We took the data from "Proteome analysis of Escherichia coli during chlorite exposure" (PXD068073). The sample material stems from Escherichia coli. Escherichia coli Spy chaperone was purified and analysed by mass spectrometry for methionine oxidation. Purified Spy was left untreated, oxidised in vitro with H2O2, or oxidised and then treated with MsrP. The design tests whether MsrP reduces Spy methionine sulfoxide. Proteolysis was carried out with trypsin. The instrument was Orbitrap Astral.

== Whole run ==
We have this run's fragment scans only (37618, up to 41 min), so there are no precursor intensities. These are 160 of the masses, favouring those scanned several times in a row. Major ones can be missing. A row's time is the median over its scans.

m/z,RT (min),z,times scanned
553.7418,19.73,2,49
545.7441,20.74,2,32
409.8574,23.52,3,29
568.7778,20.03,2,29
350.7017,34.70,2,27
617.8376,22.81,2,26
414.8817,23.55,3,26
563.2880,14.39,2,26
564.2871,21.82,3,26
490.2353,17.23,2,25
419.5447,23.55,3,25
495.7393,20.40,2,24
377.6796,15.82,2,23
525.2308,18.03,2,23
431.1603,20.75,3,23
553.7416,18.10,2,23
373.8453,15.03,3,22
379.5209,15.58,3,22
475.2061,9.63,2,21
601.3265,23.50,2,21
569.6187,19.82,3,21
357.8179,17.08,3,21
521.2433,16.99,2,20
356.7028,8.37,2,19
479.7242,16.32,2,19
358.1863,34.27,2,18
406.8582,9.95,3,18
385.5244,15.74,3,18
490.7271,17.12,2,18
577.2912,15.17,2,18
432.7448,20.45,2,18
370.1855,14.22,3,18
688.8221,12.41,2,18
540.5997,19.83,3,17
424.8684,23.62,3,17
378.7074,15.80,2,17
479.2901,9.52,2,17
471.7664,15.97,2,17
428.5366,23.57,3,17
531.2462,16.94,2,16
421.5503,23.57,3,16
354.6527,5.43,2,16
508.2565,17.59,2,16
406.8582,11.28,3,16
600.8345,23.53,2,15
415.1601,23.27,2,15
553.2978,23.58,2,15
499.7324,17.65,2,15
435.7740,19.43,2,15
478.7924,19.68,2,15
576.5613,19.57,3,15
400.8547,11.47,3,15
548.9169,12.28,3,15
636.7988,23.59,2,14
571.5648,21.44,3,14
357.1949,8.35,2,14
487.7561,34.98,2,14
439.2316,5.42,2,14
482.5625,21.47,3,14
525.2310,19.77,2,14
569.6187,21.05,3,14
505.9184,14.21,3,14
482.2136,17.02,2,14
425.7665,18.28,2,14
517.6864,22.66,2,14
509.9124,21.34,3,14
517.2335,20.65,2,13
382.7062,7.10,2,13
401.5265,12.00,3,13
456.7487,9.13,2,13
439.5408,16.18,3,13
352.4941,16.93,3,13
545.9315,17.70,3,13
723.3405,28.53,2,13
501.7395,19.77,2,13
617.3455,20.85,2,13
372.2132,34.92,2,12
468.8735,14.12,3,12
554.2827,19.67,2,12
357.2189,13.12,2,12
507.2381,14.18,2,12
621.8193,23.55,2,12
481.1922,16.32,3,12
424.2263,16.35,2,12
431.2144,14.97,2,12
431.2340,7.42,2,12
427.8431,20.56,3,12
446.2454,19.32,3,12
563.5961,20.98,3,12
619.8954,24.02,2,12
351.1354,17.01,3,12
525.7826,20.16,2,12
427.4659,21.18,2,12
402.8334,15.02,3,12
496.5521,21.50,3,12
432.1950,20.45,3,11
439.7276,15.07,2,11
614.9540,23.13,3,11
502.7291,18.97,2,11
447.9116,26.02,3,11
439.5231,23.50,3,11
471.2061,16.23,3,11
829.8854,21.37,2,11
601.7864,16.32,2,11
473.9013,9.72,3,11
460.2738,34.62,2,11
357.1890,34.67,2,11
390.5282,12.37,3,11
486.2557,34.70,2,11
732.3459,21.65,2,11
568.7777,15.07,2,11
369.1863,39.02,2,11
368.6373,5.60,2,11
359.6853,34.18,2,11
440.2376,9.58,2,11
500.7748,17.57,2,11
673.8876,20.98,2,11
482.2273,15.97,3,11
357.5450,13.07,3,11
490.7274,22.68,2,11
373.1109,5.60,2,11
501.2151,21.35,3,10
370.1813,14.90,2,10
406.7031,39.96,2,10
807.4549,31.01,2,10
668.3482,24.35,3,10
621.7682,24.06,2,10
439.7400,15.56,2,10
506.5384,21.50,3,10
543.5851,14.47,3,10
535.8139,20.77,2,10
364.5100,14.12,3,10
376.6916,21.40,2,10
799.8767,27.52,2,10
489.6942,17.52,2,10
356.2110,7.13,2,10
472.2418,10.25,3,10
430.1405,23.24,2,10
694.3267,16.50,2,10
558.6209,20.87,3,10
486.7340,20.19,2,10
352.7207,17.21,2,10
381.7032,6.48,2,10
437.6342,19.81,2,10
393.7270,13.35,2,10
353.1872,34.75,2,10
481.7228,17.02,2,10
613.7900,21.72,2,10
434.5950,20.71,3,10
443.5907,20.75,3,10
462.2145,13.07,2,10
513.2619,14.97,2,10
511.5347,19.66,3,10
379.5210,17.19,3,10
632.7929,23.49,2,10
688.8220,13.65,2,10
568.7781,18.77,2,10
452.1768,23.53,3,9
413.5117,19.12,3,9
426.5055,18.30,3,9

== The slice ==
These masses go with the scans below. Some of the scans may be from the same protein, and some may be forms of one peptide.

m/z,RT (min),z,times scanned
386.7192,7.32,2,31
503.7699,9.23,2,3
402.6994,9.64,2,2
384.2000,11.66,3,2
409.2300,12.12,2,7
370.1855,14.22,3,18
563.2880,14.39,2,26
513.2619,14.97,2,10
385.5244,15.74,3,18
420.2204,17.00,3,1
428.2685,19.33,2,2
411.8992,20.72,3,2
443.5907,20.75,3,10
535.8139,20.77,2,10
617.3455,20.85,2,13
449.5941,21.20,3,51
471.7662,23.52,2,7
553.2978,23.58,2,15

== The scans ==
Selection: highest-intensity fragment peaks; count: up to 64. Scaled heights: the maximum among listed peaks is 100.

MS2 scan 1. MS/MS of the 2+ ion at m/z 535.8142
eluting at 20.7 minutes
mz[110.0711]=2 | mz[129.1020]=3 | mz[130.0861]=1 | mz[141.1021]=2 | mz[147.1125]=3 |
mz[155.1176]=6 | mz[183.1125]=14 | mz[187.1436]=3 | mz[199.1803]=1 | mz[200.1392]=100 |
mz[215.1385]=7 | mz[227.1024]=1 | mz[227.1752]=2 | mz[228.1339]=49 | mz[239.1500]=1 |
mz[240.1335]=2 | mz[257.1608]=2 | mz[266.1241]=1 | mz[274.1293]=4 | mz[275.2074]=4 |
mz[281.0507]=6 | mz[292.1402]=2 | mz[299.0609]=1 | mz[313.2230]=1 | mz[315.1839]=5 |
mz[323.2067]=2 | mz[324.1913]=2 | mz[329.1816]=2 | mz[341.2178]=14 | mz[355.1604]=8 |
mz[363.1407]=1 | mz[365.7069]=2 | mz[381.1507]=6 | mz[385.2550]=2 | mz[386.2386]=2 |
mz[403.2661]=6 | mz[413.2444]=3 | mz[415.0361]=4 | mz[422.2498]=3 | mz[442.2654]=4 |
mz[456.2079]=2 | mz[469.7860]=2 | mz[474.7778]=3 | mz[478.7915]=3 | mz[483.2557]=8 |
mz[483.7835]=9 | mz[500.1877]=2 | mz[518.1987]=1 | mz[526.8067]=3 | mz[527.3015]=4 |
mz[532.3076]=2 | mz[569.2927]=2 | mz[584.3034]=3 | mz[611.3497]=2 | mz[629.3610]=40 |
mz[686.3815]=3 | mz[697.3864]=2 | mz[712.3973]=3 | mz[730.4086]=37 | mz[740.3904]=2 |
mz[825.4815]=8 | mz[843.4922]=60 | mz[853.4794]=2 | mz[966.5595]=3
Best match: NILTPEQKK, 0.99
Source protein: Periplasmic chaperone Spy (spy, P77754)
Peak identities:
mz[110.0711]=2 (unknown) | mz[129.1020]=3 (y_1-H2O+) | mz[130.0861]=1 (y_1-NH3+) | mz[141.1021]=2 (unknown) | mz[147.1125]=3 (y_1+) |
mz[155.1176]=6 (unknown) | mz[183.1125]=14 (unknown) | mz[187.1436]=3 (LT-CO internal) | mz[199.1803]=1 (IL-CO internal) | mz[200.1392]=100 (a_2+) |
mz[215.1385]=7 (LT internal) | mz[227.1024]=1 (PE internal) | mz[227.1752]=2 (IL internal) | mz[228.1339]=49 (b_2+) | mz[239.1500]=1 (unknown) |
mz[240.1335]=2 (unknown) | mz[257.1608]=2 (QK internal) | mz[266.1241]=1 (unknown) | mz[274.1293]=4 (unknown) | mz[275.2074]=4 (y_2+) |
mz[281.0507]=6 (unknown) | mz[292.1402]=2 (unknown) | mz[299.0609]=1 (unknown) | mz[313.2230]=1 (a_3+) | mz[315.1839]=5 (y_5++) |
mz[323.2067]=2 (b_3-H2O+) | mz[324.1913]=2 (b_3-NH3+) | mz[329.1816]=2 (unknown) | mz[341.2178]=14 (b_3+) | mz[355.1604]=8 (PEQ internal) |
mz[363.1407]=1 (unknown) | mz[365.7069]=2 (y_6++) | mz[381.1507]=6 (unknown) | mz[385.2550]=2 (y_3-H2O+) | mz[386.2386]=2 (y_3-NH3+) |
mz[403.2661]=6 (y_3+) | mz[413.2444]=3 (y_7-H2O++) | mz[415.0361]=4 (unknown) | mz[422.2498]=3 (y_7++) | mz[442.2654]=4 (b_4+) |
mz[456.2079]=2 (TPEQ internal) | mz[469.7860]=2 (y_8-H2O++) | mz[474.7778]=3 (unknown) | mz[478.7915]=3 (y_8++) | mz[483.2557]=8 (PEQK internal) |
mz[483.7835]=9 (unknown) | mz[500.1877]=2 (unknown) | mz[518.1987]=1 (unknown) | mz[526.8067]=3 (p-H2O++) | mz[527.3015]=4 (p-NH3++) |
mz[532.3076]=2 (y_4+) | mz[569.2927]=2 (unknown) | mz[584.3034]=3 (unknown) | mz[611.3497]=2 (y_5-H2O+) | mz[629.3610]=40 (y_5+) |
mz[686.3815]=3 (unknown) | mz[697.3864]=2 (unknown) | mz[712.3973]=3 (y_6-H2O+) | mz[730.4086]=37 (y_6+) | mz[740.3904]=2 (unknown) |
mz[825.4815]=8 (y_7-H2O+) | mz[843.4922]=60 (y_7+) | mz[853.4794]=2 (unknown) | mz[966.5595]=3 (unknown)

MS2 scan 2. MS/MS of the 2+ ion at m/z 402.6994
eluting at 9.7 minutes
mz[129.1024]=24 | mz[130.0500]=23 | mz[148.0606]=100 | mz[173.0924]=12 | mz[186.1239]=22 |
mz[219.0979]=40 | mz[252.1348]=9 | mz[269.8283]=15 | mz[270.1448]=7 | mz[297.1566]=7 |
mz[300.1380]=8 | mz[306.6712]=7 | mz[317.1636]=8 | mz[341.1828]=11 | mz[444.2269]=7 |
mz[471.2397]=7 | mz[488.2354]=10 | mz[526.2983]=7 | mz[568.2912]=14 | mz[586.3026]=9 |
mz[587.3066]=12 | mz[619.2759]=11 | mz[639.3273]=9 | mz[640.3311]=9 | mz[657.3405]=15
Best match: GKMPATAE, 0.95
Source protein: Periplasmic chaperone Spy (spy, P77754)
Peak identities:
mz[129.1024]=24 (unknown) | mz[130.0500]=23 (y_1-H2O+) | mz[148.0606]=100 (y_1+) | mz[173.0924]=12 (AT internal) | mz[186.1239]=22 (b_2+) |
mz[219.0979]=40 (y_2+) | mz[252.1348]=9 (PAT-H2O internal) | mz[269.8283]=15 (unknown) | mz[270.1448]=7 (PAT internal) | mz[297.1566]=7 (unknown) |
mz[300.1380]=8 (b_3-NH3+) | mz[306.6712]=7 (unknown) | mz[317.1636]=8 (b_3+) | mz[341.1828]=11 (PATA internal) | mz[444.2269]=7 (unknown) |
mz[471.2397]=7 (unknown) | mz[488.2354]=10 (y_5+) | mz[526.2983]=7 (unknown) | mz[568.2912]=14 (b_6-H2O+) | mz[586.3026]=9 (b_6+) |
mz[587.3066]=12 (unknown) | mz[619.2759]=11 (y_6+) | mz[639.3273]=9 (b_7-H2O+) | mz[640.3311]=9 (unknown) | mz[657.3405]=15 (b_7+)

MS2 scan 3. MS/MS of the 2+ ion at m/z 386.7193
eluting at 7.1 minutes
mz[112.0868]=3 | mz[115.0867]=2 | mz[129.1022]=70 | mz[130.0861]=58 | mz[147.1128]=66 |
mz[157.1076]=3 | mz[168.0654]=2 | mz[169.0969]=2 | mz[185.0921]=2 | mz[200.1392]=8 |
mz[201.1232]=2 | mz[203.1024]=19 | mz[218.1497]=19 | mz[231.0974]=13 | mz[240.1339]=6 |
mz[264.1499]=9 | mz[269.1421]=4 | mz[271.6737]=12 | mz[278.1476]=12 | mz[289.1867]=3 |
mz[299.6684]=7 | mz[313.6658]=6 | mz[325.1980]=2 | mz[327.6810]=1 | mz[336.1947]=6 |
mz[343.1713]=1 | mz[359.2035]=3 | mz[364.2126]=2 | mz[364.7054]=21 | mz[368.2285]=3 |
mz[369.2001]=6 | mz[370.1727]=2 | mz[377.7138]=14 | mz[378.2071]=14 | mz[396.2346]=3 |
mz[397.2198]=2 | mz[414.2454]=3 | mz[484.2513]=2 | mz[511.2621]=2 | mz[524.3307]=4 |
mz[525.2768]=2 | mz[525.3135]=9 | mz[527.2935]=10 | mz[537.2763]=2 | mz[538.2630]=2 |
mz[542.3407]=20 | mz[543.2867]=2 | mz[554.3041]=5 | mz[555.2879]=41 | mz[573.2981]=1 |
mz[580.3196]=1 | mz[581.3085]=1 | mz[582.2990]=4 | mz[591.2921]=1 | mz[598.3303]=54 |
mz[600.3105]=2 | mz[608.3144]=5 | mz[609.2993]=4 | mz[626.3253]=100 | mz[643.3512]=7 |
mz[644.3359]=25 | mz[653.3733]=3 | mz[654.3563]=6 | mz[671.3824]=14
Best match: TERPAAK, 0.95
Source protein: Periplasmic chaperone Spy (spy, P77754)
Peak identities:
mz[112.0868]=3 (Imm-R-NH3) | mz[115.0867]=2 (unknown) | mz[129.1022]=70 (y_1-H2O+) | mz[130.0861]=58 (y_1-NH3+) | mz[147.1128]=66 (y_1+) |
mz[157.1076]=3 (unknown) | mz[168.0654]=2 (unknown) | mz[169.0969]=2 (PA internal) | mz[185.0921]=2 (unknown) | mz[200.1392]=8 (y_2-H2O+) |
mz[201.1232]=2 (y_2-NH3+) | mz[203.1024]=19 (a_2+) | mz[218.1497]=19 (y_2+) | mz[231.0974]=13 (b_2+) | mz[240.1339]=6 (PAA internal) |
mz[264.1499]=9 (unknown) | mz[269.1421]=4 (b_5-H2O++) | mz[271.6737]=12 (y_5++) | mz[278.1476]=12 (b_5++) | mz[289.1867]=3 (y_3+) |
mz[299.6684]=7 (unknown) | mz[313.6658]=6 (b_6++) | mz[325.1980]=2 (RPA internal) | mz[327.6810]=1 (y_6-NH3++) | mz[336.1947]=6 (y_6++) |
mz[343.1713]=1 (unknown) | mz[359.2035]=3 (a_3+) | mz[364.2126]=2 (unknown) | mz[364.7054]=21 (unknown) | mz[368.2285]=3 (y_4-H2O+) |
mz[369.2001]=6 (unknown) | mz[370.1727]=2 (b_3-NH3+) | mz[377.7138]=14 (p-H2O++) | mz[378.2071]=14 (p-NH3++) | mz[396.2346]=3 (RPAA internal) |
mz[397.2198]=2 (unknown) | mz[414.2454]=3 (unknown) | mz[484.2513]=2 (b_4+) | mz[511.2621]=2 (unknown) | mz[524.3307]=4 (unknown) |
mz[525.2768]=2 (unknown) | mz[525.3135]=9 (y_5-NH3+) | mz[527.2935]=10 (a_5+) | mz[537.2763]=2 (b_5-H2O+) | mz[538.2630]=2 (b_5-NH3+) |
mz[542.3407]=20 (y_5+) | mz[543.2867]=2 (unknown) | mz[554.3041]=5 (unknown) | mz[555.2879]=41 (b_5+) | mz[573.2981]=1 (unknown) |
mz[580.3196]=1 (unknown) | mz[581.3085]=1 (unknown) | mz[582.2990]=4 (unknown) | mz[591.2921]=1 (unknown) | mz[598.3303]=54 (a_6+) |
mz[600.3105]=2 (unknown) | mz[608.3144]=5 (b_6-H2O+) | mz[609.2993]=4 (b_6-NH3+) | mz[626.3253]=100 (b_6+) | mz[643.3512]=7 (unknown) |
mz[644.3359]=25 (unknown) | mz[653.3733]=3 (y_6-H2O+) | mz[654.3563]=6 (y_6-NH3+) | mz[671.3824]=14 (y_6+)

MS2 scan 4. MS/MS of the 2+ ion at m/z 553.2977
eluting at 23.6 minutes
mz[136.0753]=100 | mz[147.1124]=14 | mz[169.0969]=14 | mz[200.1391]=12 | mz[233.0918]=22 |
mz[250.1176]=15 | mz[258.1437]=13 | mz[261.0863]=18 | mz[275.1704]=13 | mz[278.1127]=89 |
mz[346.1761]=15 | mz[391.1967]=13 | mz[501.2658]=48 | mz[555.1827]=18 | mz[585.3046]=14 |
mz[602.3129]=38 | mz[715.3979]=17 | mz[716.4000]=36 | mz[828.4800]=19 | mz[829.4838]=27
Best match: YNILTPEQK, 0.99
Source protein: Periplasmic chaperone Spy (spy, P77754)
Peak identities:
mz[136.0753]=100 (Imm-Y) | mz[147.1124]=14 (y_1+) | mz[169.0969]=14 (unknown) | mz[200.1391]=12 (unknown) | mz[233.0918]=22 (unknown) |
mz[250.1176]=15 (a_2+) | mz[258.1437]=13 (y_2-NH3+) | mz[261.0863]=18 (b_2-NH3+) | mz[275.1704]=13 (y_2+) | mz[278.1127]=89 (b_2+) |
mz[346.1761]=15 (unknown) | mz[391.1967]=13 (b_3+) | mz[501.2658]=48 (y_4+) | mz[555.1827]=18 (unknown) | mz[585.3046]=14 (unknown) |
mz[602.3129]=38 (y_5+) | mz[715.3979]=17 (y_6+) | mz[716.4000]=36 (unknown) | mz[828.4800]=19 (y_7+) | mz[829.4838]=27 (unknown)

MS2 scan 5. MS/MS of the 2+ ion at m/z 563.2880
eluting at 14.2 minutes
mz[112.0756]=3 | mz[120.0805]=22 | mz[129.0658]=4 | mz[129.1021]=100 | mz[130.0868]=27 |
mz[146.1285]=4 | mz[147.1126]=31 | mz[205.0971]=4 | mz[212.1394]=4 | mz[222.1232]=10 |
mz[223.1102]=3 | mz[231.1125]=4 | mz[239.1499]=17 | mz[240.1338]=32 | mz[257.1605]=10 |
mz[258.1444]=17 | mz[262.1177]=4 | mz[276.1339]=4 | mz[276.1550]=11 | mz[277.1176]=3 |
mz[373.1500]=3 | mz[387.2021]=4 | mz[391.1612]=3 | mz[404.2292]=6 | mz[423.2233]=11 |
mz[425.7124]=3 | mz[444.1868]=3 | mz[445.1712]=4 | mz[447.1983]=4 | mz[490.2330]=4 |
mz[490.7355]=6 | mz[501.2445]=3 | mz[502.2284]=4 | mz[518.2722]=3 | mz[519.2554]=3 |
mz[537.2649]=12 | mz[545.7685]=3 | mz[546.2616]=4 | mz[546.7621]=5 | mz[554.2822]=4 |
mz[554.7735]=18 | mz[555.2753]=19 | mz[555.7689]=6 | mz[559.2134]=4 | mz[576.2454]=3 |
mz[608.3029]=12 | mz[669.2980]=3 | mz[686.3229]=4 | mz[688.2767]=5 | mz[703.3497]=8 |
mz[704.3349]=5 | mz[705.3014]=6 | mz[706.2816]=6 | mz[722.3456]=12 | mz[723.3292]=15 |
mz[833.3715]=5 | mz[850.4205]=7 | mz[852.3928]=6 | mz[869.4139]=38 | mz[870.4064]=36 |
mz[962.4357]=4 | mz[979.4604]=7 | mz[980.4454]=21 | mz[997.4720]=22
Best match: KQFNANFEK, 0.99
Source protein: Periplasmic chaperone Spy (spy, P77754)
Peak identities:
mz[112.0756]=3 (unknown) | mz[120.0805]=22 (Imm-F) | mz[129.0658]=4 (unknown) | mz[129.1021]=100 (y_1-H2O+) | mz[130.0868]=27 (y_1-NH3+) |
mz[146.1285]=4 (unknown) | mz[147.1126]=31 (y_1+) | mz[205.0971]=4 (unknown) | mz[212.1394]=4 (unknown) | mz[222.1232]=10 (unknown) |
mz[223.1102]=3 (unknown) | mz[231.1125]=4 (unknown) | mz[239.1499]=17 (b_2-H2O+) | mz[240.1338]=32 (b_2-NH3+) | mz[257.1605]=10 (b_2+) |
mz[258.1444]=17 (y_2-H2O+) | mz[262.1177]=4 (FN internal) | mz[276.1339]=4 (QF internal) | mz[276.1550]=11 (y_2+) | mz[277.1176]=3 (FE internal) |
mz[373.1500]=3 (NFE-H2O internal) | mz[387.2021]=4 (b_3-NH3+) | mz[391.1612]=3 (NFE internal) | mz[404.2292]=6 (b_3+) | mz[423.2233]=11 (y_3+) |
mz[425.7124]=3 (b_7++) | mz[444.1868]=3 (unknown) | mz[445.1712]=4 (unknown) | mz[447.1983]=4 (FNAN internal) | mz[490.2330]=4 (b_8++) |
mz[490.7355]=6 (unknown) | mz[501.2445]=3 (b_4-NH3+) | mz[502.2284]=4 (unknown) | mz[518.2722]=3 (b_4+) | mz[519.2554]=3 (y_4-H2O+) |
mz[537.2649]=12 (y_4+) | mz[545.7685]=3 (unknown) | mz[546.2616]=4 (unknown) | mz[546.7621]=5 (unknown) | mz[554.2822]=4 (p-H2O++) |
mz[554.7735]=18 (p-NH3++) | mz[555.2753]=19 (p-NH3++ iso1) | mz[555.7689]=6 (unknown) | mz[559.2134]=4 (unknown) | mz[576.2454]=3 (unknown) |
mz[608.3029]=12 (y_5+) | mz[669.2980]=3 (unknown) | mz[686.3229]=4 (b_6-NH3+) | mz[688.2767]=5 (unknown) | mz[703.3497]=8 (b_6+) |
mz[704.3349]=5 (y_6-H2O+) | mz[705.3014]=6 (unknown) | mz[706.2816]=6 (unknown) | mz[722.3456]=12 (y_6+) | mz[723.3292]=15 (unknown) |
mz[833.3715]=5 (unknown) | mz[850.4205]=7 (b_7+) | mz[852.3928]=6 (y_7-NH3+) | mz[869.4139]=38 (y_7+) | mz[870.4064]=36 (unknown) |
mz[962.4357]=4 (b_8-NH3+) | mz[979.4604]=7 (b_8+) | mz[980.4454]=21 (y_8-NH3+) | mz[997.4720]=22 (y_8+)

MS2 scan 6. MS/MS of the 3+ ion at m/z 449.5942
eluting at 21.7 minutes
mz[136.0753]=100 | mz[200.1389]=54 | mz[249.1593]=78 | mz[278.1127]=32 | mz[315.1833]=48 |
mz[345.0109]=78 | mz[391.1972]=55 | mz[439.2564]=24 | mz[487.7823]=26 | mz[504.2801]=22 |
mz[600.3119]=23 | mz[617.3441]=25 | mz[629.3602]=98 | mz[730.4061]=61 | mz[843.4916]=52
Compared with scan 1, this peptide measures about 276.15 Da heavier. Recurring here: that scan's y_5+, y_5++, y_6+ and y_7+. Moved by the same mass: that scan's b_2+ to 504.2801 (b_4+ here).
Best match: IYNILTPEQKK, 0.99
Source protein: Periplasmic chaperone Spy (spy, P77754)
Peak identities:
mz[136.0753]=100 (Imm-Y) | mz[200.1389]=54 (unknown) | mz[249.1593]=78 (a_2+) | mz[278.1127]=32 (YN internal) | mz[315.1833]=48 (y_5++) |
mz[345.0109]=78 (unknown) | mz[391.1972]=55 (b_3+) | mz[439.2564]=24 (unknown) | mz[487.7823]=26 (unknown) | mz[504.2801]=22 (b_4+) |
mz[600.3119]=23 (unknown) | mz[617.3441]=25 (y_10++) | mz[629.3602]=98 (y_5+) | mz[730.4061]=61 (y_6+) | mz[843.4916]=52 (y_7+)

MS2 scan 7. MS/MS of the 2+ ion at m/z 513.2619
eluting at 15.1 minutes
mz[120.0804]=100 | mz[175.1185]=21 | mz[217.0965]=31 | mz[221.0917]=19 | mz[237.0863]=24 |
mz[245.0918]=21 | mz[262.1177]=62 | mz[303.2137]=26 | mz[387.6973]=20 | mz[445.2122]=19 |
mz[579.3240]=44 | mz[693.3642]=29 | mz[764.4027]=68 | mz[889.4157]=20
Best match: FNANFEKR, 0.99
Source protein: Periplasmic chaperone Spy (spy, P77754)
Peak identities:
mz[120.0804]=100 (Imm-F) | mz[175.1185]=21 (y_1+) | mz[217.0965]=31 (unknown) | mz[221.0917]=19 (unknown) | mz[237.0863]=24 (unknown) |
mz[245.0918]=21 (b_2-NH3+) | mz[262.1177]=62 (b_2+) | mz[303.2137]=26 (y_2+) | mz[387.6973]=20 (unknown) | mz[445.2122]=19 (unknown) |
mz[579.3240]=44 (y_4+) | mz[693.3642]=29 (y_5+) | mz[764.4027]=68 (y_6+) | mz[889.4157]=20 (unknown)

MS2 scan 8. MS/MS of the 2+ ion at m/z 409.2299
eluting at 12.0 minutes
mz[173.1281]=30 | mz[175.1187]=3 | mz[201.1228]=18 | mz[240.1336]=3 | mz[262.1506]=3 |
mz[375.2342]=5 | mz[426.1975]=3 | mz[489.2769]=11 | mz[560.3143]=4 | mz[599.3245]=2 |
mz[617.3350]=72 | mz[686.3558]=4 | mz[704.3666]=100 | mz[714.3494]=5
Best match: ISGANLSR, 0.99
Source protein: Dihydrolipoyllysine-residue acetyltransferase component of pyruvate dehydrogenase complex (aceF, P06959)
Peak identities:
mz[173.1281]=30 (a_2+) | mz[175.1187]=3 (y_1+) | mz[201.1228]=18 (b_2+) | mz[240.1336]=3 (b_3-H2O+) | mz[262.1506]=3 (y_2+) |
mz[375.2342]=5 (y_3+) | mz[426.1975]=3 (b_5-NH3+) | mz[489.2769]=11 (y_4+) | mz[560.3143]=4 (y_5+) | mz[599.3245]=2 (y_6-H2O+) |
mz[617.3350]=72 (y_6+) | mz[686.3558]=4 (y_7-H2O+) | mz[704.3666]=100 (y_7+) | mz[714.3494]=5 (unknown)

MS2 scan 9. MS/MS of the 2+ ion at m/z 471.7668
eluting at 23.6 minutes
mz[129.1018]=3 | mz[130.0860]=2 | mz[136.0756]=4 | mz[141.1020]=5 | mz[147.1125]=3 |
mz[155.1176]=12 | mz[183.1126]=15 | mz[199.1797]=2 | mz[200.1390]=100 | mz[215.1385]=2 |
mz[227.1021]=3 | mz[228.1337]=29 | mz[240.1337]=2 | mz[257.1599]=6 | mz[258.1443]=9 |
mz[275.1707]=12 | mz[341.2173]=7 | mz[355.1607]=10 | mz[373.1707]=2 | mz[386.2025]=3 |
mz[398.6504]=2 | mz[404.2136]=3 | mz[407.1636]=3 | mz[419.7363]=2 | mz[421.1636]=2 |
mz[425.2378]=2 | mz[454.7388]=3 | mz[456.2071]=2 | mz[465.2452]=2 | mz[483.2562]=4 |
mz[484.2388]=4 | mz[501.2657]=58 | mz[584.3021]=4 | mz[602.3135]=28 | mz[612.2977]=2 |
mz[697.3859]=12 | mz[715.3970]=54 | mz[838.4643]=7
Against scan 1, the neutral mass is about 128.09 Da lighter. Shared peaks include scan 1's b_2+, b_3+ and y_1+. Moved by the same mass: scan 1's y_3+ to 275.1707 (y_2+ here), y_4+ to 404.2136 (y_3+ here), y_5+ to 501.2657 (y_4+ here), y_6+ to 602.3135 (y_5+ here), y_7+ to 715.3970 (y_6+ here).
Best match: NILTPEQK, 0.99
Source protein: Periplasmic chaperone Spy (spy, P77754)
Peak identities:
mz[129.1018]=3 (y_1-H2O+) | mz[130.0860]=2 (y_1-NH3+) | mz[136.0756]=4 (unknown) | mz[141.1020]=5 (unknown) | mz[147.1125]=3 (y_1+) |
mz[155.1176]=12 (unknown) | mz[183.1126]=15 (unknown) | mz[199.1797]=2 (unknown) | mz[200.1390]=100 (a_2+) | mz[215.1385]=2 (LT internal) |
mz[227.1021]=3 (PE internal) | mz[228.1337]=29 (b_2+) | mz[240.1337]=2 (unknown) | mz[257.1599]=6 (y_2-H2O+) | mz[258.1443]=9 (y_2-NH3+) |
mz[275.1707]=12 (y_2+) | mz[341.2173]=7 (b_3+) | mz[355.1607]=10 (PEQ internal) | mz[373.1707]=2 (unknown) | mz[386.2025]=3 (y_3-H2O+) |
mz[398.6504]=2 (unknown) | mz[404.2136]=3 (y_3+) | mz[407.1636]=3 (unknown) | mz[419.7363]=2 (unknown) | mz[421.1636]=2 (unknown) |
mz[425.2378]=2 (b_4-NH3+) | mz[454.7388]=3 (unknown) | mz[456.2071]=2 (TPEQ internal) | mz[465.2452]=2 (unknown) | mz[483.2562]=4 (y_4-H2O+) |
mz[484.2388]=4 (y_4-NH3+) | mz[501.2657]=58 (y_4+) | mz[584.3021]=4 (y_5-H2O+) | mz[602.3135]=28 (y_5+) | mz[612.2977]=2 (unknown) |
mz[697.3859]=12 (y_6-H2O+) | mz[715.3970]=54 (y_6+) | mz[838.4643]=7 (unknown)

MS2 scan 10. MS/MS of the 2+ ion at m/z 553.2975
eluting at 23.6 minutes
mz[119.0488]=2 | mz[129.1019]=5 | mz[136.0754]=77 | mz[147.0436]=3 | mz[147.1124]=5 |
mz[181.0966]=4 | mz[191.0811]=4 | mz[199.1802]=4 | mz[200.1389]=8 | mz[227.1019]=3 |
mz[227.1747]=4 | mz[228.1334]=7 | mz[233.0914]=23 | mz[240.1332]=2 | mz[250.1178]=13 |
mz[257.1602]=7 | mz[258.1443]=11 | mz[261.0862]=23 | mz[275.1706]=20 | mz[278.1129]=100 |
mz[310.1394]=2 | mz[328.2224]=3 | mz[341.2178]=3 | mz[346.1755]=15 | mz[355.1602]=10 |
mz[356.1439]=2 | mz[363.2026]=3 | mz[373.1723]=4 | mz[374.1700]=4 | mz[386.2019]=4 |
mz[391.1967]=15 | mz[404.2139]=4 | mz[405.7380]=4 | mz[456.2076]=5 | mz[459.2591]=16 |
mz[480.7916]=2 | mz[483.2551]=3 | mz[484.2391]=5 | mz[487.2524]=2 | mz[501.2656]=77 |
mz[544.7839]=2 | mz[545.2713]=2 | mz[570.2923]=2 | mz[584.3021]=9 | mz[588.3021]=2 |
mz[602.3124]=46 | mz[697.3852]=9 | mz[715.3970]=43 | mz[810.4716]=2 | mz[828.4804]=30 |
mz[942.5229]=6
Same precursor as scan 4 and at about the same time. Recurring here: that scan's b_2+, b_3+, y_1+, y_2+, y_4+, y_5+, y_6+ and y_7+.
Best match: YNILTPEQK, 0.99
Source protein: Periplasmic chaperone Spy (spy, P77754)
Peak identities:
mz[119.0488]=2 (unknown) | mz[129.1019]=5 (y_1-H2O+) | mz[136.0754]=77 (Imm-Y) | mz[147.0436]=3 (unknown) | mz[147.1124]=5 (y_1+) |
mz[181.0966]=4 (unknown) | mz[191.0811]=4 (unknown) | mz[199.1802]=4 (IL-CO internal) | mz[200.1389]=8 (NI-CO internal) | mz[227.1019]=3 (PE internal) |
mz[227.1747]=4 (IL internal) | mz[228.1334]=7 (NI internal) | mz[233.0914]=23 (unknown) | mz[240.1332]=2 (unknown) | mz[250.1178]=13 (a_2+) |
mz[257.1602]=7 (y_2-H2O+) | mz[258.1443]=11 (y_2-NH3+) | mz[261.0862]=23 (b_2-NH3+) | mz[275.1706]=20 (y_2+) | mz[278.1129]=100 (b_2+) |
mz[310.1394]=2 (unknown) | mz[328.2224]=3 (ILT internal) | mz[341.2178]=3 (NIL internal) | mz[346.1755]=15 (unknown) | mz[355.1602]=10 (PEQ internal) |
mz[356.1439]=2 (unknown) | mz[363.2026]=3 (a_3+) | mz[373.1723]=4 (unknown) | mz[374.1700]=4 (b_3-NH3+) | mz[386.2019]=4 (y_3-H2O+) |
mz[391.1967]=15 (b_3+) | mz[404.2139]=4 (y_3+) | mz[405.7380]=4 (y_7-H2O++) | mz[456.2076]=5 (TPEQ internal) | mz[459.2591]=16 (unknown) |
mz[480.7916]=2 (unknown) | mz[483.2551]=3 (y_4-H2O+) | mz[484.2391]=5 (y_4-NH3+) | mz[487.2524]=2 (b_4-NH3+) | mz[501.2656]=77 (y_4+) |
mz[544.7839]=2 (p-NH3++) | mz[545.2713]=2 (unknown) | mz[570.2923]=2 (unknown) | mz[584.3021]=9 (y_5-H2O+) | mz[588.3021]=2 (b_5-NH3+) |
mz[602.3124]=46 (y_5+) | mz[697.3852]=9 (y_6-H2O+) | mz[715.3970]=43 (y_6+) | mz[810.4716]=2 (y_7-H2O+) | mz[828.4804]=30 (y_7+) |
mz[942.5229]=6 (y_8+)

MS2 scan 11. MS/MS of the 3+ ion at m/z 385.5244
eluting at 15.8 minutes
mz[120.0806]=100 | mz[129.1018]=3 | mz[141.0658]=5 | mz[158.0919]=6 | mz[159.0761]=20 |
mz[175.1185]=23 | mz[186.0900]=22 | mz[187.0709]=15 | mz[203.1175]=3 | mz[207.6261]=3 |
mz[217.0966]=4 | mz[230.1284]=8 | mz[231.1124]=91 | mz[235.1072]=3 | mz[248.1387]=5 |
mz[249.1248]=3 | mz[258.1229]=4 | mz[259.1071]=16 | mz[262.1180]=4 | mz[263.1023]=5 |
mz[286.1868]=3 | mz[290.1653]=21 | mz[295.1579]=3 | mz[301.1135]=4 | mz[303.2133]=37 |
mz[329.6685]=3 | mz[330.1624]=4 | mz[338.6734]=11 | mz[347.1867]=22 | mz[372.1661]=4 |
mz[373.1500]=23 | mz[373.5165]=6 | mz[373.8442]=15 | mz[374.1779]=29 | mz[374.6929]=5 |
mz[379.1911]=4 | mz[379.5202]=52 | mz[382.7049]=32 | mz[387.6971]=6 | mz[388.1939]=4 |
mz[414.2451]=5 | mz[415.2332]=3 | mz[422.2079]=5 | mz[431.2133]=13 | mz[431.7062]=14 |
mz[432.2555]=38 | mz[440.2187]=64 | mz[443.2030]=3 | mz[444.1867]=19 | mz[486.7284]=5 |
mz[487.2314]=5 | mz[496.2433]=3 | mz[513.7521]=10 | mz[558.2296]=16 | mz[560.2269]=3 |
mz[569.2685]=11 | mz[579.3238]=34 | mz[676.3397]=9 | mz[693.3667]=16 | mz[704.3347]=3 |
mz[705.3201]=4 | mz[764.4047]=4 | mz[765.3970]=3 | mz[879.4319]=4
Compared with scan 7, this peptide measures about 129.04 Da heavier. The peaks in common include scan 7's y_1+, y_2+, y_4+, y_5+ and y_6+.
Best match: QFN[Deamidated]ANFEKR, 0.99
Source protein: Periplasmic chaperone Spy (spy, P77754)
Peak identities:
mz[120.0806]=100 (Imm-F) | mz[129.1018]=3 (unknown) | mz[141.0658]=5 (unknown) | mz[158.0919]=6 (y_1-NH3+) | mz[159.0761]=20 (N[Deamidated]A-CO internal) |
mz[175.1185]=23 (y_1+) | mz[186.0900]=22 (unknown) | mz[187.0709]=15 (N[Deamidated]A internal) | mz[203.1175]=3 (unknown) | mz[207.6261]=3 (y_3-H2O++) |
mz[217.0966]=4 (unknown) | mz[230.1284]=8 (unknown) | mz[231.1124]=91 (unknown) | mz[235.1072]=3 (FN[Deamidated]-CO internal) | mz[248.1387]=5 (a_2+) |
mz[249.1248]=3 (unknown) | mz[258.1229]=4 (b_2-H2O+) | mz[259.1071]=16 (b_2-NH3+) | mz[262.1180]=4 (NF internal) | mz[263.1023]=5 (FN[Deamidated] internal) |
mz[286.1868]=3 (y_2-NH3+) | mz[290.1653]=21 (y_4++) | mz[295.1579]=3 (unknown) | mz[301.1135]=4 (N[Deamidated]AN internal) | mz[303.2133]=37 (y_2+) |
mz[329.6685]=3 (unknown) | mz[330.1624]=4 (unknown) | mz[338.6734]=11 (y_5-NH3++) | mz[347.1867]=22 (y_5++) | mz[372.1661]=4 (unknown) |
mz[373.1500]=23 (b_3-H2O+) | mz[373.5165]=6 (unknown) | mz[373.8442]=15 (unknown) | mz[374.1779]=29 (unknown) | mz[374.6929]=5 (unknown) |
mz[379.1911]=4 (unknown) | mz[379.5202]=52 (p-H2O+++) | mz[382.7049]=32 (y_6++) | mz[387.6971]=6 (unknown) | mz[388.1939]=4 (unknown) |
mz[414.2451]=5 (y_3-H2O+) | mz[415.2332]=3 (y_3-NH3+) | mz[422.2079]=5 (unknown) | mz[431.2133]=13 (y_7-H2O++) | mz[431.7062]=14 (y_7-NH3++) |
mz[432.2555]=38 (y_3+) | mz[440.2187]=64 (y_7++) | mz[443.2030]=3 (unknown) | mz[444.1867]=19 (b_4-H2O+) | mz[486.7284]=5 (unknown) |
mz[487.2314]=5 (unknown) | mz[496.2433]=3 (unknown) | mz[513.7521]=10 (y_8++) | mz[558.2296]=16 (b_5-H2O+) | mz[560.2269]=3 (unknown) |
mz[569.2685]=11 (unknown) | mz[579.3238]=34 (y_4+) | mz[676.3397]=9 (y_5-NH3+) | mz[693.3667]=16 (y_5+) | mz[704.3347]=3 (unknown) |
mz[705.3201]=4 (unknown) | mz[764.4047]=4 (y_6+) | mz[765.3970]=3 (unknown) | mz[879.4319]=4 (y_7+)

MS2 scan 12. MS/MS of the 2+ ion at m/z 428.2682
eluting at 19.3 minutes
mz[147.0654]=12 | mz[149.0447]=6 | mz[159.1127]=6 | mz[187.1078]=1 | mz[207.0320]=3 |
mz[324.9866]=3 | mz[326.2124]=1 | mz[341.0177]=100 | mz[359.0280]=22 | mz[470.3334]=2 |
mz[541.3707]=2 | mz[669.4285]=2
Best match: SVQAPLLK, 0.90
Source protein: Ribosomal large subunit pseudouridine synthase C (rluC, P0AA39)
Peak identities:
mz[147.0654]=12 (unknown) | mz[149.0447]=6 (unknown) | mz[159.1127]=6 (a_2+) | mz[187.1078]=1 (b_2+) | mz[207.0320]=3 (unknown) |
mz[324.9866]=3 (unknown) | mz[326.2124]=1 (unknown) | mz[341.0177]=100 (unknown) | mz[359.0280]=22 (unknown) | mz[470.3334]=2 (y_4+) |
mz[541.3707]=2 (y_5+) | mz[669.4285]=2 (y_6+)

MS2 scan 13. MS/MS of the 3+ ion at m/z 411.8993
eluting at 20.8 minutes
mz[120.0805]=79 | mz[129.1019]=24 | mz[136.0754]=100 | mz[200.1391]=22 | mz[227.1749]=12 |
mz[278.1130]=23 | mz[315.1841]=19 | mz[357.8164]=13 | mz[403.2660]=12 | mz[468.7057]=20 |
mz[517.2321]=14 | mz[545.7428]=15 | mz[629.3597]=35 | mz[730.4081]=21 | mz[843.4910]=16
Compared with scan 6, the neutral mass is about 113.08 Da lighter. Recurring here: that scan's y_5+, y_5++, y_6+ and y_7+. Shifted by that mass: scan 6's b_3+ to 278.1130 (b_2+ here).
Best match: YNILTPEQKK, 0.99
Source protein: Periplasmic chaperone Spy (spy, P77754)
Peak identities:
mz[120.0805]=79 (unknown) | mz[129.1019]=24 (y_1-H2O+) | mz[136.0754]=100 (Imm-Y) | mz[200.1391]=22 (unknown) | mz[227.1749]=12 (IL internal) |
mz[278.1130]=23 (b_2+) | mz[315.1841]=19 (y_5++) | mz[357.8164]=13 (unknown) | mz[403.2660]=12 (y_3+) | mz[468.7057]=20 (unknown) |
mz[517.2321]=14 (unknown) | mz[545.7428]=15 (unknown) | mz[629.3597]=35 (y_5+) | mz[730.4081]=21 (y_6+) | mz[843.4910]=16 (y_7+)

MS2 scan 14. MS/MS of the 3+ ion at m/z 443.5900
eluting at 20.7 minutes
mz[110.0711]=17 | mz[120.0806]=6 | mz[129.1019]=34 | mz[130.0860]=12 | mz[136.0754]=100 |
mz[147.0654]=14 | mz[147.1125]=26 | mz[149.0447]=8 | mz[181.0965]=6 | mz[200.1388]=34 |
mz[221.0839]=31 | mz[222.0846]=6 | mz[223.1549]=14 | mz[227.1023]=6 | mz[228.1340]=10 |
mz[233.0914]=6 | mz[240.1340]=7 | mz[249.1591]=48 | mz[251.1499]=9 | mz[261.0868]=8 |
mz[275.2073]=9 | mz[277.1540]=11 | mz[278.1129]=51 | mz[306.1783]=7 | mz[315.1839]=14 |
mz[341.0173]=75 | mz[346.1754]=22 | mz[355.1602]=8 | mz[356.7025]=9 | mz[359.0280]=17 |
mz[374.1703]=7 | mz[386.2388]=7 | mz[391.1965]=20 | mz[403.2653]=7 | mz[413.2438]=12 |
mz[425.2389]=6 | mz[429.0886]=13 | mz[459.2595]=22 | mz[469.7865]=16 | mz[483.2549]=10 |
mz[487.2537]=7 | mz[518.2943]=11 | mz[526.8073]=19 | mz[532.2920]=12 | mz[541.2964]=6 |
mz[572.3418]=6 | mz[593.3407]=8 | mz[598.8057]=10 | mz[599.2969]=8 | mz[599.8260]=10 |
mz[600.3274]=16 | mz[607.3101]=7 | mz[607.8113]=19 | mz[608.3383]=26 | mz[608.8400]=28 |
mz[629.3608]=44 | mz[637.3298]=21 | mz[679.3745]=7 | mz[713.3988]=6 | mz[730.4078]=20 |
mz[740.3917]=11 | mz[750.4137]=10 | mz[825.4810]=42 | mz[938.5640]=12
Best match: no peptide assigned

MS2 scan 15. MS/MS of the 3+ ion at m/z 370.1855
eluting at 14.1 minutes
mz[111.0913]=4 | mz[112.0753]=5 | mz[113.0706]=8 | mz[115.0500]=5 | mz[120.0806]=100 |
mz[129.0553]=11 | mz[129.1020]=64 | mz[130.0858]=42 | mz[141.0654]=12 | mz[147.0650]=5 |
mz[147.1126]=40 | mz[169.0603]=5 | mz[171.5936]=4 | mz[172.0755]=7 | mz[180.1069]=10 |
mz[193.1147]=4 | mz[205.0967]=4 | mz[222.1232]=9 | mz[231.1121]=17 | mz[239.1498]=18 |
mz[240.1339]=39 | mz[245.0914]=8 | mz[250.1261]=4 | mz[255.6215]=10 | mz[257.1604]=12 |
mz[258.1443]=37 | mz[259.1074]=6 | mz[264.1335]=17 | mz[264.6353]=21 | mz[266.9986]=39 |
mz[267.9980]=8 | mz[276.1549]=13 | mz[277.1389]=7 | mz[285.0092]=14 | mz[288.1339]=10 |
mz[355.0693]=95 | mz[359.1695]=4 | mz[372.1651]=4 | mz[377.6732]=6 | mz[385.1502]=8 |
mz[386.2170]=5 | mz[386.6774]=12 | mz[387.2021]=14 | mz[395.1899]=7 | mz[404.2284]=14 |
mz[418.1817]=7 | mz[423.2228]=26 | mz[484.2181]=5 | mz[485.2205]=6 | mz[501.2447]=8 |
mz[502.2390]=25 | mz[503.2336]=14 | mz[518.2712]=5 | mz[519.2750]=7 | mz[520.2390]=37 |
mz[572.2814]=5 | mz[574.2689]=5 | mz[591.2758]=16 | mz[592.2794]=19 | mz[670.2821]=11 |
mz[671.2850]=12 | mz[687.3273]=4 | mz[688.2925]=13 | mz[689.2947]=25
Against scan 5, this peptide measures about 17.03 Da lighter. The peaks in common include scan 5's b_2+, b_3+, b_4+, y_1+, y_2+ and y_3+. Moved by the same mass: scan 5's y_4+ to 520.2390, y_5+ to 591.2758.
Best match: KQFNAN[Ammonia-loss]FEK, 0.65; else KQFN[Ammonia-loss]ANFEK, 0.05
Source protein: Periplasmic chaperone Spy (spy, P77754), if the peptide is right
Peak identities, assuming the first:
mz[111.0913]=4 (unknown) | mz[112.0753]=5 (unknown) | mz[113.0706]=8 (unknown) | mz[115.0500]=5 (unknown) | mz[120.0806]=100 (b_2-H2O++) |
mz[129.0553]=11 (unknown) | mz[129.1020]=64 (y_1-H2O+) | mz[130.0858]=42 (y_1-NH3+) | mz[141.0654]=12 (AN[Ammonia-loss]-CO internal) | mz[147.0650]=5 (unknown) |
mz[147.1126]=40 (y_1+) | mz[169.0603]=5 (AN[Ammonia-loss] internal) | mz[171.5936]=4 (unknown) | mz[172.0755]=7 (unknown) | mz[180.1069]=10 (unknown) |
mz[193.1147]=4 (unknown) | mz[205.0967]=4 (unknown) | mz[222.1232]=9 (unknown) | mz[231.1121]=17 (unknown) | mz[239.1498]=18 (b_2-H2O+) |
mz[240.1339]=39 (b_2-NH3+) | mz[245.0914]=8 (N[Ammonia-loss]F internal) | mz[250.1261]=4 (unknown) | mz[255.6215]=10 (unknown) | mz[257.1604]=12 (b_2+) |
mz[258.1443]=37 (y_2-H2O+) | mz[259.1074]=6 (unknown) | mz[264.1335]=17 (unknown) | mz[264.6353]=21 (unknown) | mz[266.9986]=39 (unknown) |
mz[267.9980]=8 (unknown) | mz[276.1549]=13 (y_2+) | mz[277.1389]=7 (unknown) | mz[285.0092]=14 (unknown) | mz[288.1339]=10 (unknown) |
mz[355.0693]=95 (unknown) | mz[359.1695]=4 (unknown) | mz[372.1651]=4 (unknown) | mz[377.6732]=6 (unknown) | mz[385.1502]=8 (unknown) |
mz[386.2170]=5 (b_3-H2O+) | mz[386.6774]=12 (unknown) | mz[387.2021]=14 (b_3-NH3+) | mz[395.1899]=7 (unknown) | mz[404.2284]=14 (b_3+) |
mz[418.1817]=7 (y_7-NH3++) | mz[423.2228]=26 (y_3+) | mz[484.2181]=5 (unknown) | mz[485.2205]=6 (unknown) | mz[501.2447]=8 (b_4-NH3+) |
mz[502.2390]=25 (unknown) | mz[503.2336]=14 (unknown) | mz[518.2712]=5 (b_4+) | mz[519.2750]=7 (unknown) | mz[520.2390]=37 (y_4+) |
mz[572.2814]=5 (b_5-NH3+) | mz[574.2689]=5 (unknown) | mz[591.2758]=16 (y_5+) | mz[592.2794]=19 (unknown) | mz[670.2821]=11 (unknown) |
mz[671.2850]=12 (unknown) | mz[687.3273]=4 (unknown) | mz[688.2925]=13 (y_6-NH3+) | mz[689.2947]=25 (unknown)

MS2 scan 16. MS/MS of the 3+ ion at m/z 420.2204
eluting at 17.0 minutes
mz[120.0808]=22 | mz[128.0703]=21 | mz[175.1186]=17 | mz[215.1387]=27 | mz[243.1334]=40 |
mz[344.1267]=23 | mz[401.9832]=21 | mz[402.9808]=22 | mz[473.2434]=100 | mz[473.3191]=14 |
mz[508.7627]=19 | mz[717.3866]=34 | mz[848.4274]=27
Best match: IEAPMDEGLKR, 0.99
Source protein: Ribosomal large subunit pseudouridine synthase C (rluC, P0AA39)
Peak identities:
mz[120.0808]=22 (unknown) | mz[128.0703]=21 (unknown) | mz[175.1186]=17 (y_1+) | mz[215.1387]=27 (a_2+) | mz[243.1334]=40 (b_2+) |
mz[344.1267]=23 (PMD internal) | mz[401.9832]=21 (unknown) | mz[402.9808]=22 (unknown) | mz[473.2434]=100 (y_8++) | mz[473.3191]=14 (y_4+) |
mz[508.7627]=19 (y_9++) | mz[717.3866]=34 (y_6+) | mz[848.4274]=27 (y_7+)

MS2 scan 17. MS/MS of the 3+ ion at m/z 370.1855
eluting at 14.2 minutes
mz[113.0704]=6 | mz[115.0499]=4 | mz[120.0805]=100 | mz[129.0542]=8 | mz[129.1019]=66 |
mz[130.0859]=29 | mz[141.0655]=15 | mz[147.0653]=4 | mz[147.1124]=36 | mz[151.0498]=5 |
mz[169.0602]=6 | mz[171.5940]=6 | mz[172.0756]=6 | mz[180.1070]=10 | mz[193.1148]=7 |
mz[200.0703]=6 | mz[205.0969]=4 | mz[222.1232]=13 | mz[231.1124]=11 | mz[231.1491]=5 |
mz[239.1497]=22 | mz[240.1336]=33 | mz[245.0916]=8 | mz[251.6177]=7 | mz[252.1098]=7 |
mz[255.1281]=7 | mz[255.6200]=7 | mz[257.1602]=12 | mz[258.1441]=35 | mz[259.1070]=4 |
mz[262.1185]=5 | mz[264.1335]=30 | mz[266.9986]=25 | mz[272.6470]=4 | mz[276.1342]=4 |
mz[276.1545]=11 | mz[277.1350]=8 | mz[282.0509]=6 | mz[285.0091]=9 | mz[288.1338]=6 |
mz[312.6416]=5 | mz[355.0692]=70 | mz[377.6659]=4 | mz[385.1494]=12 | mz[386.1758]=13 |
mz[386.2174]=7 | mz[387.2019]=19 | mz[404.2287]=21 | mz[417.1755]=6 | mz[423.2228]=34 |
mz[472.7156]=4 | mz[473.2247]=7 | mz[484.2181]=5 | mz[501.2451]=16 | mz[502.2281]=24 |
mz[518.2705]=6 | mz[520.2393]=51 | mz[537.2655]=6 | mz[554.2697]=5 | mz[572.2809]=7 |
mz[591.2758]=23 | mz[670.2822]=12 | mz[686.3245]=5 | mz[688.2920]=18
Best match: KQFN[Ammonia-loss]ANFEK, 0.45; else KQFNAN[Ammonia-loss]FEK, 0.30
Source protein: Periplasmic chaperone Spy (spy, P77754), if the peptide is right
Peak identities, assuming the first:
mz[113.0704]=6 (unknown) | mz[115.0499]=4 (unknown) | mz[120.0805]=100 (b_2-H2O++) | mz[129.0542]=8 (unknown) | mz[129.1019]=66 (y_1-H2O+) |
mz[130.0859]=29 (y_1-NH3+) | mz[141.0655]=15 (N[Ammonia-loss]A-CO internal) | mz[147.0653]=4 (unknown) | mz[147.1124]=36 (y_1+) | mz[151.0498]=5 (unknown) |
mz[169.0602]=6 (N[Ammonia-loss]A internal) | mz[171.5940]=6 (unknown) | mz[172.0756]=6 (unknown) | mz[180.1070]=10 (unknown) | mz[193.1148]=7 (unknown) |
mz[200.0703]=6 (unknown) | mz[205.0969]=4 (unknown) | mz[222.1232]=13 (unknown) | mz[231.1124]=11 (unknown) | mz[231.1491]=5 (unknown) |
mz[239.1497]=22 (b_2-H2O+) | mz[240.1336]=33 (b_2-NH3+) | mz[245.0916]=8 (FN[Ammonia-loss] internal) | mz[251.6177]=7 (unknown) | mz[252.1098]=7 (unknown) |
mz[255.1281]=7 (unknown) | mz[255.6200]=7 (unknown) | mz[257.1602]=12 (b_2+) | mz[258.1441]=35 (y_2-H2O+) | mz[259.1070]=4 (unknown) |
mz[262.1185]=5 (NF internal) | mz[264.1335]=30 (unknown) | mz[266.9986]=25 (unknown) | mz[272.6470]=4 (unknown) | mz[276.1342]=4 (QF internal) |
mz[276.1545]=11 (y_2+) | mz[277.1350]=8 (unknown) | mz[282.0509]=6 (unknown) | mz[285.0091]=9 (unknown) | mz[288.1338]=6 (unknown) |
mz[312.6416]=5 (unknown) | mz[355.0692]=70 (unknown) | mz[377.6659]=4 (unknown) | mz[385.1494]=12 (unknown) | mz[386.1758]=13 (unknown) |
mz[386.2174]=7 (b_3-H2O+) | mz[387.2019]=19 (b_3-NH3+) | mz[404.2287]=21 (b_3+) | mz[417.1755]=6 (unknown) | mz[423.2228]=34 (y_3+) |
mz[472.7156]=4 (b_8-H2O++) | mz[473.2247]=7 (unknown) | mz[484.2181]=5 (b_4-NH3+) | mz[501.2451]=16 (b_4+) | mz[502.2281]=24 (unknown) |
mz[518.2705]=6 (unknown) | mz[520.2393]=51 (y_4-NH3+) | mz[537.2655]=6 (y_4+) | mz[554.2697]=5 (b_5-H2O+) | mz[572.2809]=7 (b_5+) |
mz[591.2758]=23 (y_5-NH3+) | mz[670.2822]=12 (unknown) | mz[686.3245]=5 (b_6+) | mz[688.2920]=18 (y_6-NH3+)

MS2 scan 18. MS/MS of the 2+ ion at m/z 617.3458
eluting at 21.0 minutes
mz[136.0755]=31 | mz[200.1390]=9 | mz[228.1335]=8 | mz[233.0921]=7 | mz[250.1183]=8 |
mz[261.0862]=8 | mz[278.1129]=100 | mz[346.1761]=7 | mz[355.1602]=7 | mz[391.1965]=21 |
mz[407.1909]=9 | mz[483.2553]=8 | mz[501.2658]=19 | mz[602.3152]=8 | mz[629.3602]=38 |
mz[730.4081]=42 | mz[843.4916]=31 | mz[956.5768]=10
The same neutral mass as scan 13, in a different charge state and at about the same time. Shared peaks include that scan's b_2+, y_5+, y_6+ and y_7+.
Best match: YNILTPEQKK, 0.90
Source protein: Periplasmic chaperone Spy (spy, P77754)
Peak identities:
mz[136.0755]=31 (Imm-Y) | mz[200.1390]=9 (NI-CO internal) | mz[228.1335]=8 (NI internal) | mz[233.0921]=7 (unknown) | mz[250.1183]=8 (a_2+) |
mz[261.0862]=8 (b_2-NH3+) | mz[278.1129]=100 (b_2+) | mz[346.1761]=7 (unknown) | mz[355.1602]=7 (PEQ internal) | mz[391.1965]=21 (b_3+) |
mz[407.1909]=9 (unknown) | mz[483.2553]=8 (PEQK internal) | mz[501.2658]=19 (unknown) | mz[602.3152]=8 (unknown) | mz[629.3602]=38 (y_5+) |
mz[730.4081]=42 (y_6+) | mz[843.4916]=31 (y_7+) | mz[956.5768]=10 (y_8+)

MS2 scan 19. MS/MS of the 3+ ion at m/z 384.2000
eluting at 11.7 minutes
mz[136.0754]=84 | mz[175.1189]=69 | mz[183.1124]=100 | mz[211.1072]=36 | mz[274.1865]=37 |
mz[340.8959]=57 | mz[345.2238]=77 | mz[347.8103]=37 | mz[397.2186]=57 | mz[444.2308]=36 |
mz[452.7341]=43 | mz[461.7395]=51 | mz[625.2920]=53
Best match: EVEREYAVR, 0.99
Source protein: Ribosomal large subunit pseudouridine synthase B (rluB, Q8X4Q8)
Peak identities:
mz[136.0754]=84 (Imm-Y) | mz[175.1189]=69 (y_1+) | mz[183.1124]=100 (unknown) | mz[211.1072]=36 (b_2-H2O+) | mz[274.1865]=37 (y_2+) |
mz[340.8959]=57 (unknown) | mz[345.2238]=77 (y_3+) | mz[347.8103]=37 (unknown) | mz[397.2186]=57 (y_6++) | mz[444.2308]=36 (unknown) |
mz[452.7341]=43 (y_7-H2O++) | mz[461.7395]=51 (y_7++) | mz[625.2920]=53 (b_5-H2O+)

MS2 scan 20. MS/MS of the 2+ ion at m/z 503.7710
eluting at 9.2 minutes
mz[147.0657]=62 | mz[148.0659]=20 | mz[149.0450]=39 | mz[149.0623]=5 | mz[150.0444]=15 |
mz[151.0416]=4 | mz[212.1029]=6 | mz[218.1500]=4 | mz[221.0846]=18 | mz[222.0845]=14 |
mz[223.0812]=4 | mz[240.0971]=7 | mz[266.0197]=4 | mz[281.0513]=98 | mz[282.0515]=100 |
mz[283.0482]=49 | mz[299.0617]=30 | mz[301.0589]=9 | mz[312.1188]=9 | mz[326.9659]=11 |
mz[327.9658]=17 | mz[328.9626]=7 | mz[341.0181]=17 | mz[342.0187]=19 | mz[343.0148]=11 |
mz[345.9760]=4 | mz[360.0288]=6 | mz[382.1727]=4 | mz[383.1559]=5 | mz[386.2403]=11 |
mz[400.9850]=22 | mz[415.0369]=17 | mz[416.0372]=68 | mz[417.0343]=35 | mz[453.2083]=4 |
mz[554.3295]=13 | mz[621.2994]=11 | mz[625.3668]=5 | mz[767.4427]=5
Best match: QE[Dehydrated]AAAPAPAAK, 0.40
Source protein: Dihydrolipoyllysine-residue acetyltransferase component of pyruvate dehydrogenase complex (aceF, P06959), if the peptide is right
Peak identities:
mz[147.0657]=62 (unknown) | mz[148.0659]=20 (unknown) | mz[149.0450]=39 (unknown) | mz[149.0623]=5 (unknown) | mz[150.0444]=15 (unknown) |
mz[151.0416]=4 (unknown) | mz[212.1029]=6 (a_2+) | mz[218.1500]=4 (y_2+) | mz[221.0846]=18 (unknown) | mz[222.0845]=14 (b_2-H2O+) |
mz[223.0812]=4 (unknown) | mz[240.0971]=7 (b_2+) | mz[266.0197]=4 (unknown) | mz[281.0513]=98 (unknown) | mz[282.0515]=100 (unknown) |
mz[283.0482]=49 (unknown) | mz[299.0617]=30 (unknown) | mz[301.0589]=9 (unknown) | mz[312.1188]=9 (unknown) | mz[326.9659]=11 (unknown) |
mz[327.9658]=17 (unknown) | mz[328.9626]=7 (unknown) | mz[341.0181]=17 (unknown) | mz[342.0187]=19 (unknown) | mz[343.0148]=11 (unknown) |
mz[345.9760]=4 (unknown) | mz[360.0288]=6 (unknown) | mz[382.1727]=4 (b_4+) | mz[383.1559]=5 (unknown) | mz[386.2403]=11 (y_4+) |
mz[400.9850]=22 (unknown) | mz[415.0369]=17 (unknown) | mz[416.0372]=68 (unknown) | mz[417.0343]=35 (unknown) | mz[453.2083]=4 (b_5+) |
mz[554.3295]=13 (y_6+) | mz[621.2994]=11 (b_7+) | mz[625.3668]=5 (y_7+) | mz[767.4427]=5 (y_9+)

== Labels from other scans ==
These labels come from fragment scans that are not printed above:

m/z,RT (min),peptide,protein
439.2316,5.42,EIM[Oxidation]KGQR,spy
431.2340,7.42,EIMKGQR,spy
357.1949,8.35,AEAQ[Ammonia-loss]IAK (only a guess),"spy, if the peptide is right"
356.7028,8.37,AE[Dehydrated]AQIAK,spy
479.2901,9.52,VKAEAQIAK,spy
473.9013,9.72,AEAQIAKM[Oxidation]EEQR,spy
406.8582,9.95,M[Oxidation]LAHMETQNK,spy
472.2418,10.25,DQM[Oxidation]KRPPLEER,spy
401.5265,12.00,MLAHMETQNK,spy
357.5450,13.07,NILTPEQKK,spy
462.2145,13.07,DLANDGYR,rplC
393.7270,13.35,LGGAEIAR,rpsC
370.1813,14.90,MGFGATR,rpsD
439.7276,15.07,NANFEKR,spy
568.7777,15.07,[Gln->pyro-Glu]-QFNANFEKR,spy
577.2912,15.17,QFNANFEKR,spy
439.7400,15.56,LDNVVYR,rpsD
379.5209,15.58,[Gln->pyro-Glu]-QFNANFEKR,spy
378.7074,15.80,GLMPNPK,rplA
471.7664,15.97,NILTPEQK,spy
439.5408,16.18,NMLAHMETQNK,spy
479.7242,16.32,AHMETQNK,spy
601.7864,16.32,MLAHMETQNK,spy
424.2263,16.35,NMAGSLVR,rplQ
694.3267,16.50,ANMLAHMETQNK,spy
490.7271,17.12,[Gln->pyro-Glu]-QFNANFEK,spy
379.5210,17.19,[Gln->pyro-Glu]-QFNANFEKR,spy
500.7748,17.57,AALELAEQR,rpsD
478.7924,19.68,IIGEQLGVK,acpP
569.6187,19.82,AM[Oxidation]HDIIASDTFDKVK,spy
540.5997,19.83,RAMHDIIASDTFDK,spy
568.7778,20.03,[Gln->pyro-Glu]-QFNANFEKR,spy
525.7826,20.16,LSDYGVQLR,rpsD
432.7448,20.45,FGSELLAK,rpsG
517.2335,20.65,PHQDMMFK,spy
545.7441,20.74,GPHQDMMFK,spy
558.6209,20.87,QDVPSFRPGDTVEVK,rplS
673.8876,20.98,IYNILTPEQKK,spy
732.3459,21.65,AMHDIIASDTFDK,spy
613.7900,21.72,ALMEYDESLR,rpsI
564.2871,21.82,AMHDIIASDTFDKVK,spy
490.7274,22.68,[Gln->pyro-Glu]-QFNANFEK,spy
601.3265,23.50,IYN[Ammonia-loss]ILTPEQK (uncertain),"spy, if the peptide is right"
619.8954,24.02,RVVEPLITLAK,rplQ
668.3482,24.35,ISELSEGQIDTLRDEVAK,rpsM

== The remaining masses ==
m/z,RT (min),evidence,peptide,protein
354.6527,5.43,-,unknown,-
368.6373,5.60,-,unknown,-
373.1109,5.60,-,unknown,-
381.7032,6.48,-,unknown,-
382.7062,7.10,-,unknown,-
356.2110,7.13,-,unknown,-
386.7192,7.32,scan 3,TERPAAK,spy
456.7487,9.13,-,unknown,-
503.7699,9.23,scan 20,QE[Dehydrated]AAAPAPAAK (only a guess),"aceF, if the peptide is right"
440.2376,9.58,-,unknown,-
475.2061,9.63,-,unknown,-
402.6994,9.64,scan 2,GKMPATAE,spy
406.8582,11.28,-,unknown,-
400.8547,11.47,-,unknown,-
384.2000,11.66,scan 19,EVEREYAVR,rluB
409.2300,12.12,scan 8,ISGANLSR,aceF
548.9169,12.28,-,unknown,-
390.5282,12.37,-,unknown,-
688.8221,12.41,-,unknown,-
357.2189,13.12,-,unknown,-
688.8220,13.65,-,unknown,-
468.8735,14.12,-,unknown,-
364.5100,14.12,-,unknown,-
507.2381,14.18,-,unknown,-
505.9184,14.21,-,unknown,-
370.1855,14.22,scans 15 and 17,KQFNAN[Ammonia-loss]FEK (uncertain),"spy, if the peptide is right"
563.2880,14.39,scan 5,KQFNANFEK,spy
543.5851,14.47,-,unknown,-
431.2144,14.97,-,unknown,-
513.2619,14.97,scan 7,FNANFEKR,spy
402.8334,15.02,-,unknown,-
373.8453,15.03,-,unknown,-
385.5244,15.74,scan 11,QFN[Deamidated]ANFEKR,spy
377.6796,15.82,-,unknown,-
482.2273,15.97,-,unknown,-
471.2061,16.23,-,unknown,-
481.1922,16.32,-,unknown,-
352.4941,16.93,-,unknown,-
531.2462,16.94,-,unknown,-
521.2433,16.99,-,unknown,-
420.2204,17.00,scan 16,IEAPMDEGLKR,rluC
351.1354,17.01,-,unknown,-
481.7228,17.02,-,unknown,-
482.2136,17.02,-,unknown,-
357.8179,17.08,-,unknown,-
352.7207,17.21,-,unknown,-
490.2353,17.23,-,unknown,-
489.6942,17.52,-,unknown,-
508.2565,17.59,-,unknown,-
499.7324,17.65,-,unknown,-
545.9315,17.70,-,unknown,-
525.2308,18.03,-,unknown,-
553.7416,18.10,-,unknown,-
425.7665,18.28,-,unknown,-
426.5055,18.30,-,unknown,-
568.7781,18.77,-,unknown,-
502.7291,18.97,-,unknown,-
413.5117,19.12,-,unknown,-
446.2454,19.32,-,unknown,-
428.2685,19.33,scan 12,SVQAPLLK,rluC
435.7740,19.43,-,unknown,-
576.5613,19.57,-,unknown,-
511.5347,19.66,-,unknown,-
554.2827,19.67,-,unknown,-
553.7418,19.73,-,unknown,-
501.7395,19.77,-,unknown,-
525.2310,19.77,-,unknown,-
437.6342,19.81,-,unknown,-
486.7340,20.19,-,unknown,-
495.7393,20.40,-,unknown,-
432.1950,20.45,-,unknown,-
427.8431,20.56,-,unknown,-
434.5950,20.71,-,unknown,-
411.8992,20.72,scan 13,YNILTPEQKK,spy
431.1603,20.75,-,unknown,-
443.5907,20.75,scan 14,unknown,-
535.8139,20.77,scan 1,NILTPEQKK,spy
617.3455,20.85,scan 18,YNILTPEQKK,spy
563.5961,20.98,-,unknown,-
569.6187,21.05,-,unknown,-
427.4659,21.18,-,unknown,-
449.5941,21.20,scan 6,IYNILTPEQKK,spy
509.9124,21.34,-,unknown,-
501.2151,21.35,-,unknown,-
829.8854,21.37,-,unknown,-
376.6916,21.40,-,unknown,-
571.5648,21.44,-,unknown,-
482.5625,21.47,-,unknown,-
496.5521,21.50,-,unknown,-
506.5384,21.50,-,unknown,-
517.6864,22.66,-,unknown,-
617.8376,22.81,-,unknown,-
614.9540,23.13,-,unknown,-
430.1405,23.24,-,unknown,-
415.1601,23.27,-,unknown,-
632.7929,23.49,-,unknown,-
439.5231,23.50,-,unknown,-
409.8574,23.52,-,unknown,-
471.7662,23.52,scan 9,NILTPEQK,spy
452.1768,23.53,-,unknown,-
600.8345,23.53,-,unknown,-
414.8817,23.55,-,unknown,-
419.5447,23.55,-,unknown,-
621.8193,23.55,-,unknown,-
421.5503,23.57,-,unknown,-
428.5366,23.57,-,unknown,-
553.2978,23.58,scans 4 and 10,YNILTPEQK,spy
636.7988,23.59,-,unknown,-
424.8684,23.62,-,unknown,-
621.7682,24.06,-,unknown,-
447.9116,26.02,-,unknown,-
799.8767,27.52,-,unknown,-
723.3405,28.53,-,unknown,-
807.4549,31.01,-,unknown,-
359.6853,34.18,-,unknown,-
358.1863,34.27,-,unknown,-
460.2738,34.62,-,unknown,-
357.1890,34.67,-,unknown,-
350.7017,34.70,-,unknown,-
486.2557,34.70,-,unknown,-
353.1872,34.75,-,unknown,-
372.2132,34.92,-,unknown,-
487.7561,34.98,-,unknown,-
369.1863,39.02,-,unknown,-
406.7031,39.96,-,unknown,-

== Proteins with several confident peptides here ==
- Scans 1, 2, 3, 4, 5, 6, 7, 9, 10, 11, 13 and 18: 10 peptides of Periplasmic chaperone Spy (spy, P77754). These scans cover residues 126-145 and 147-161 of its 161 residues. Scans 15 and 17 may belong here too.
- Scans 12 and 16: 2 peptides of Ribosomal large subunit pseudouridine synthase C (rluC, P0AA39). These scans cover residues 190-197 and 300-310 of its 319 residues.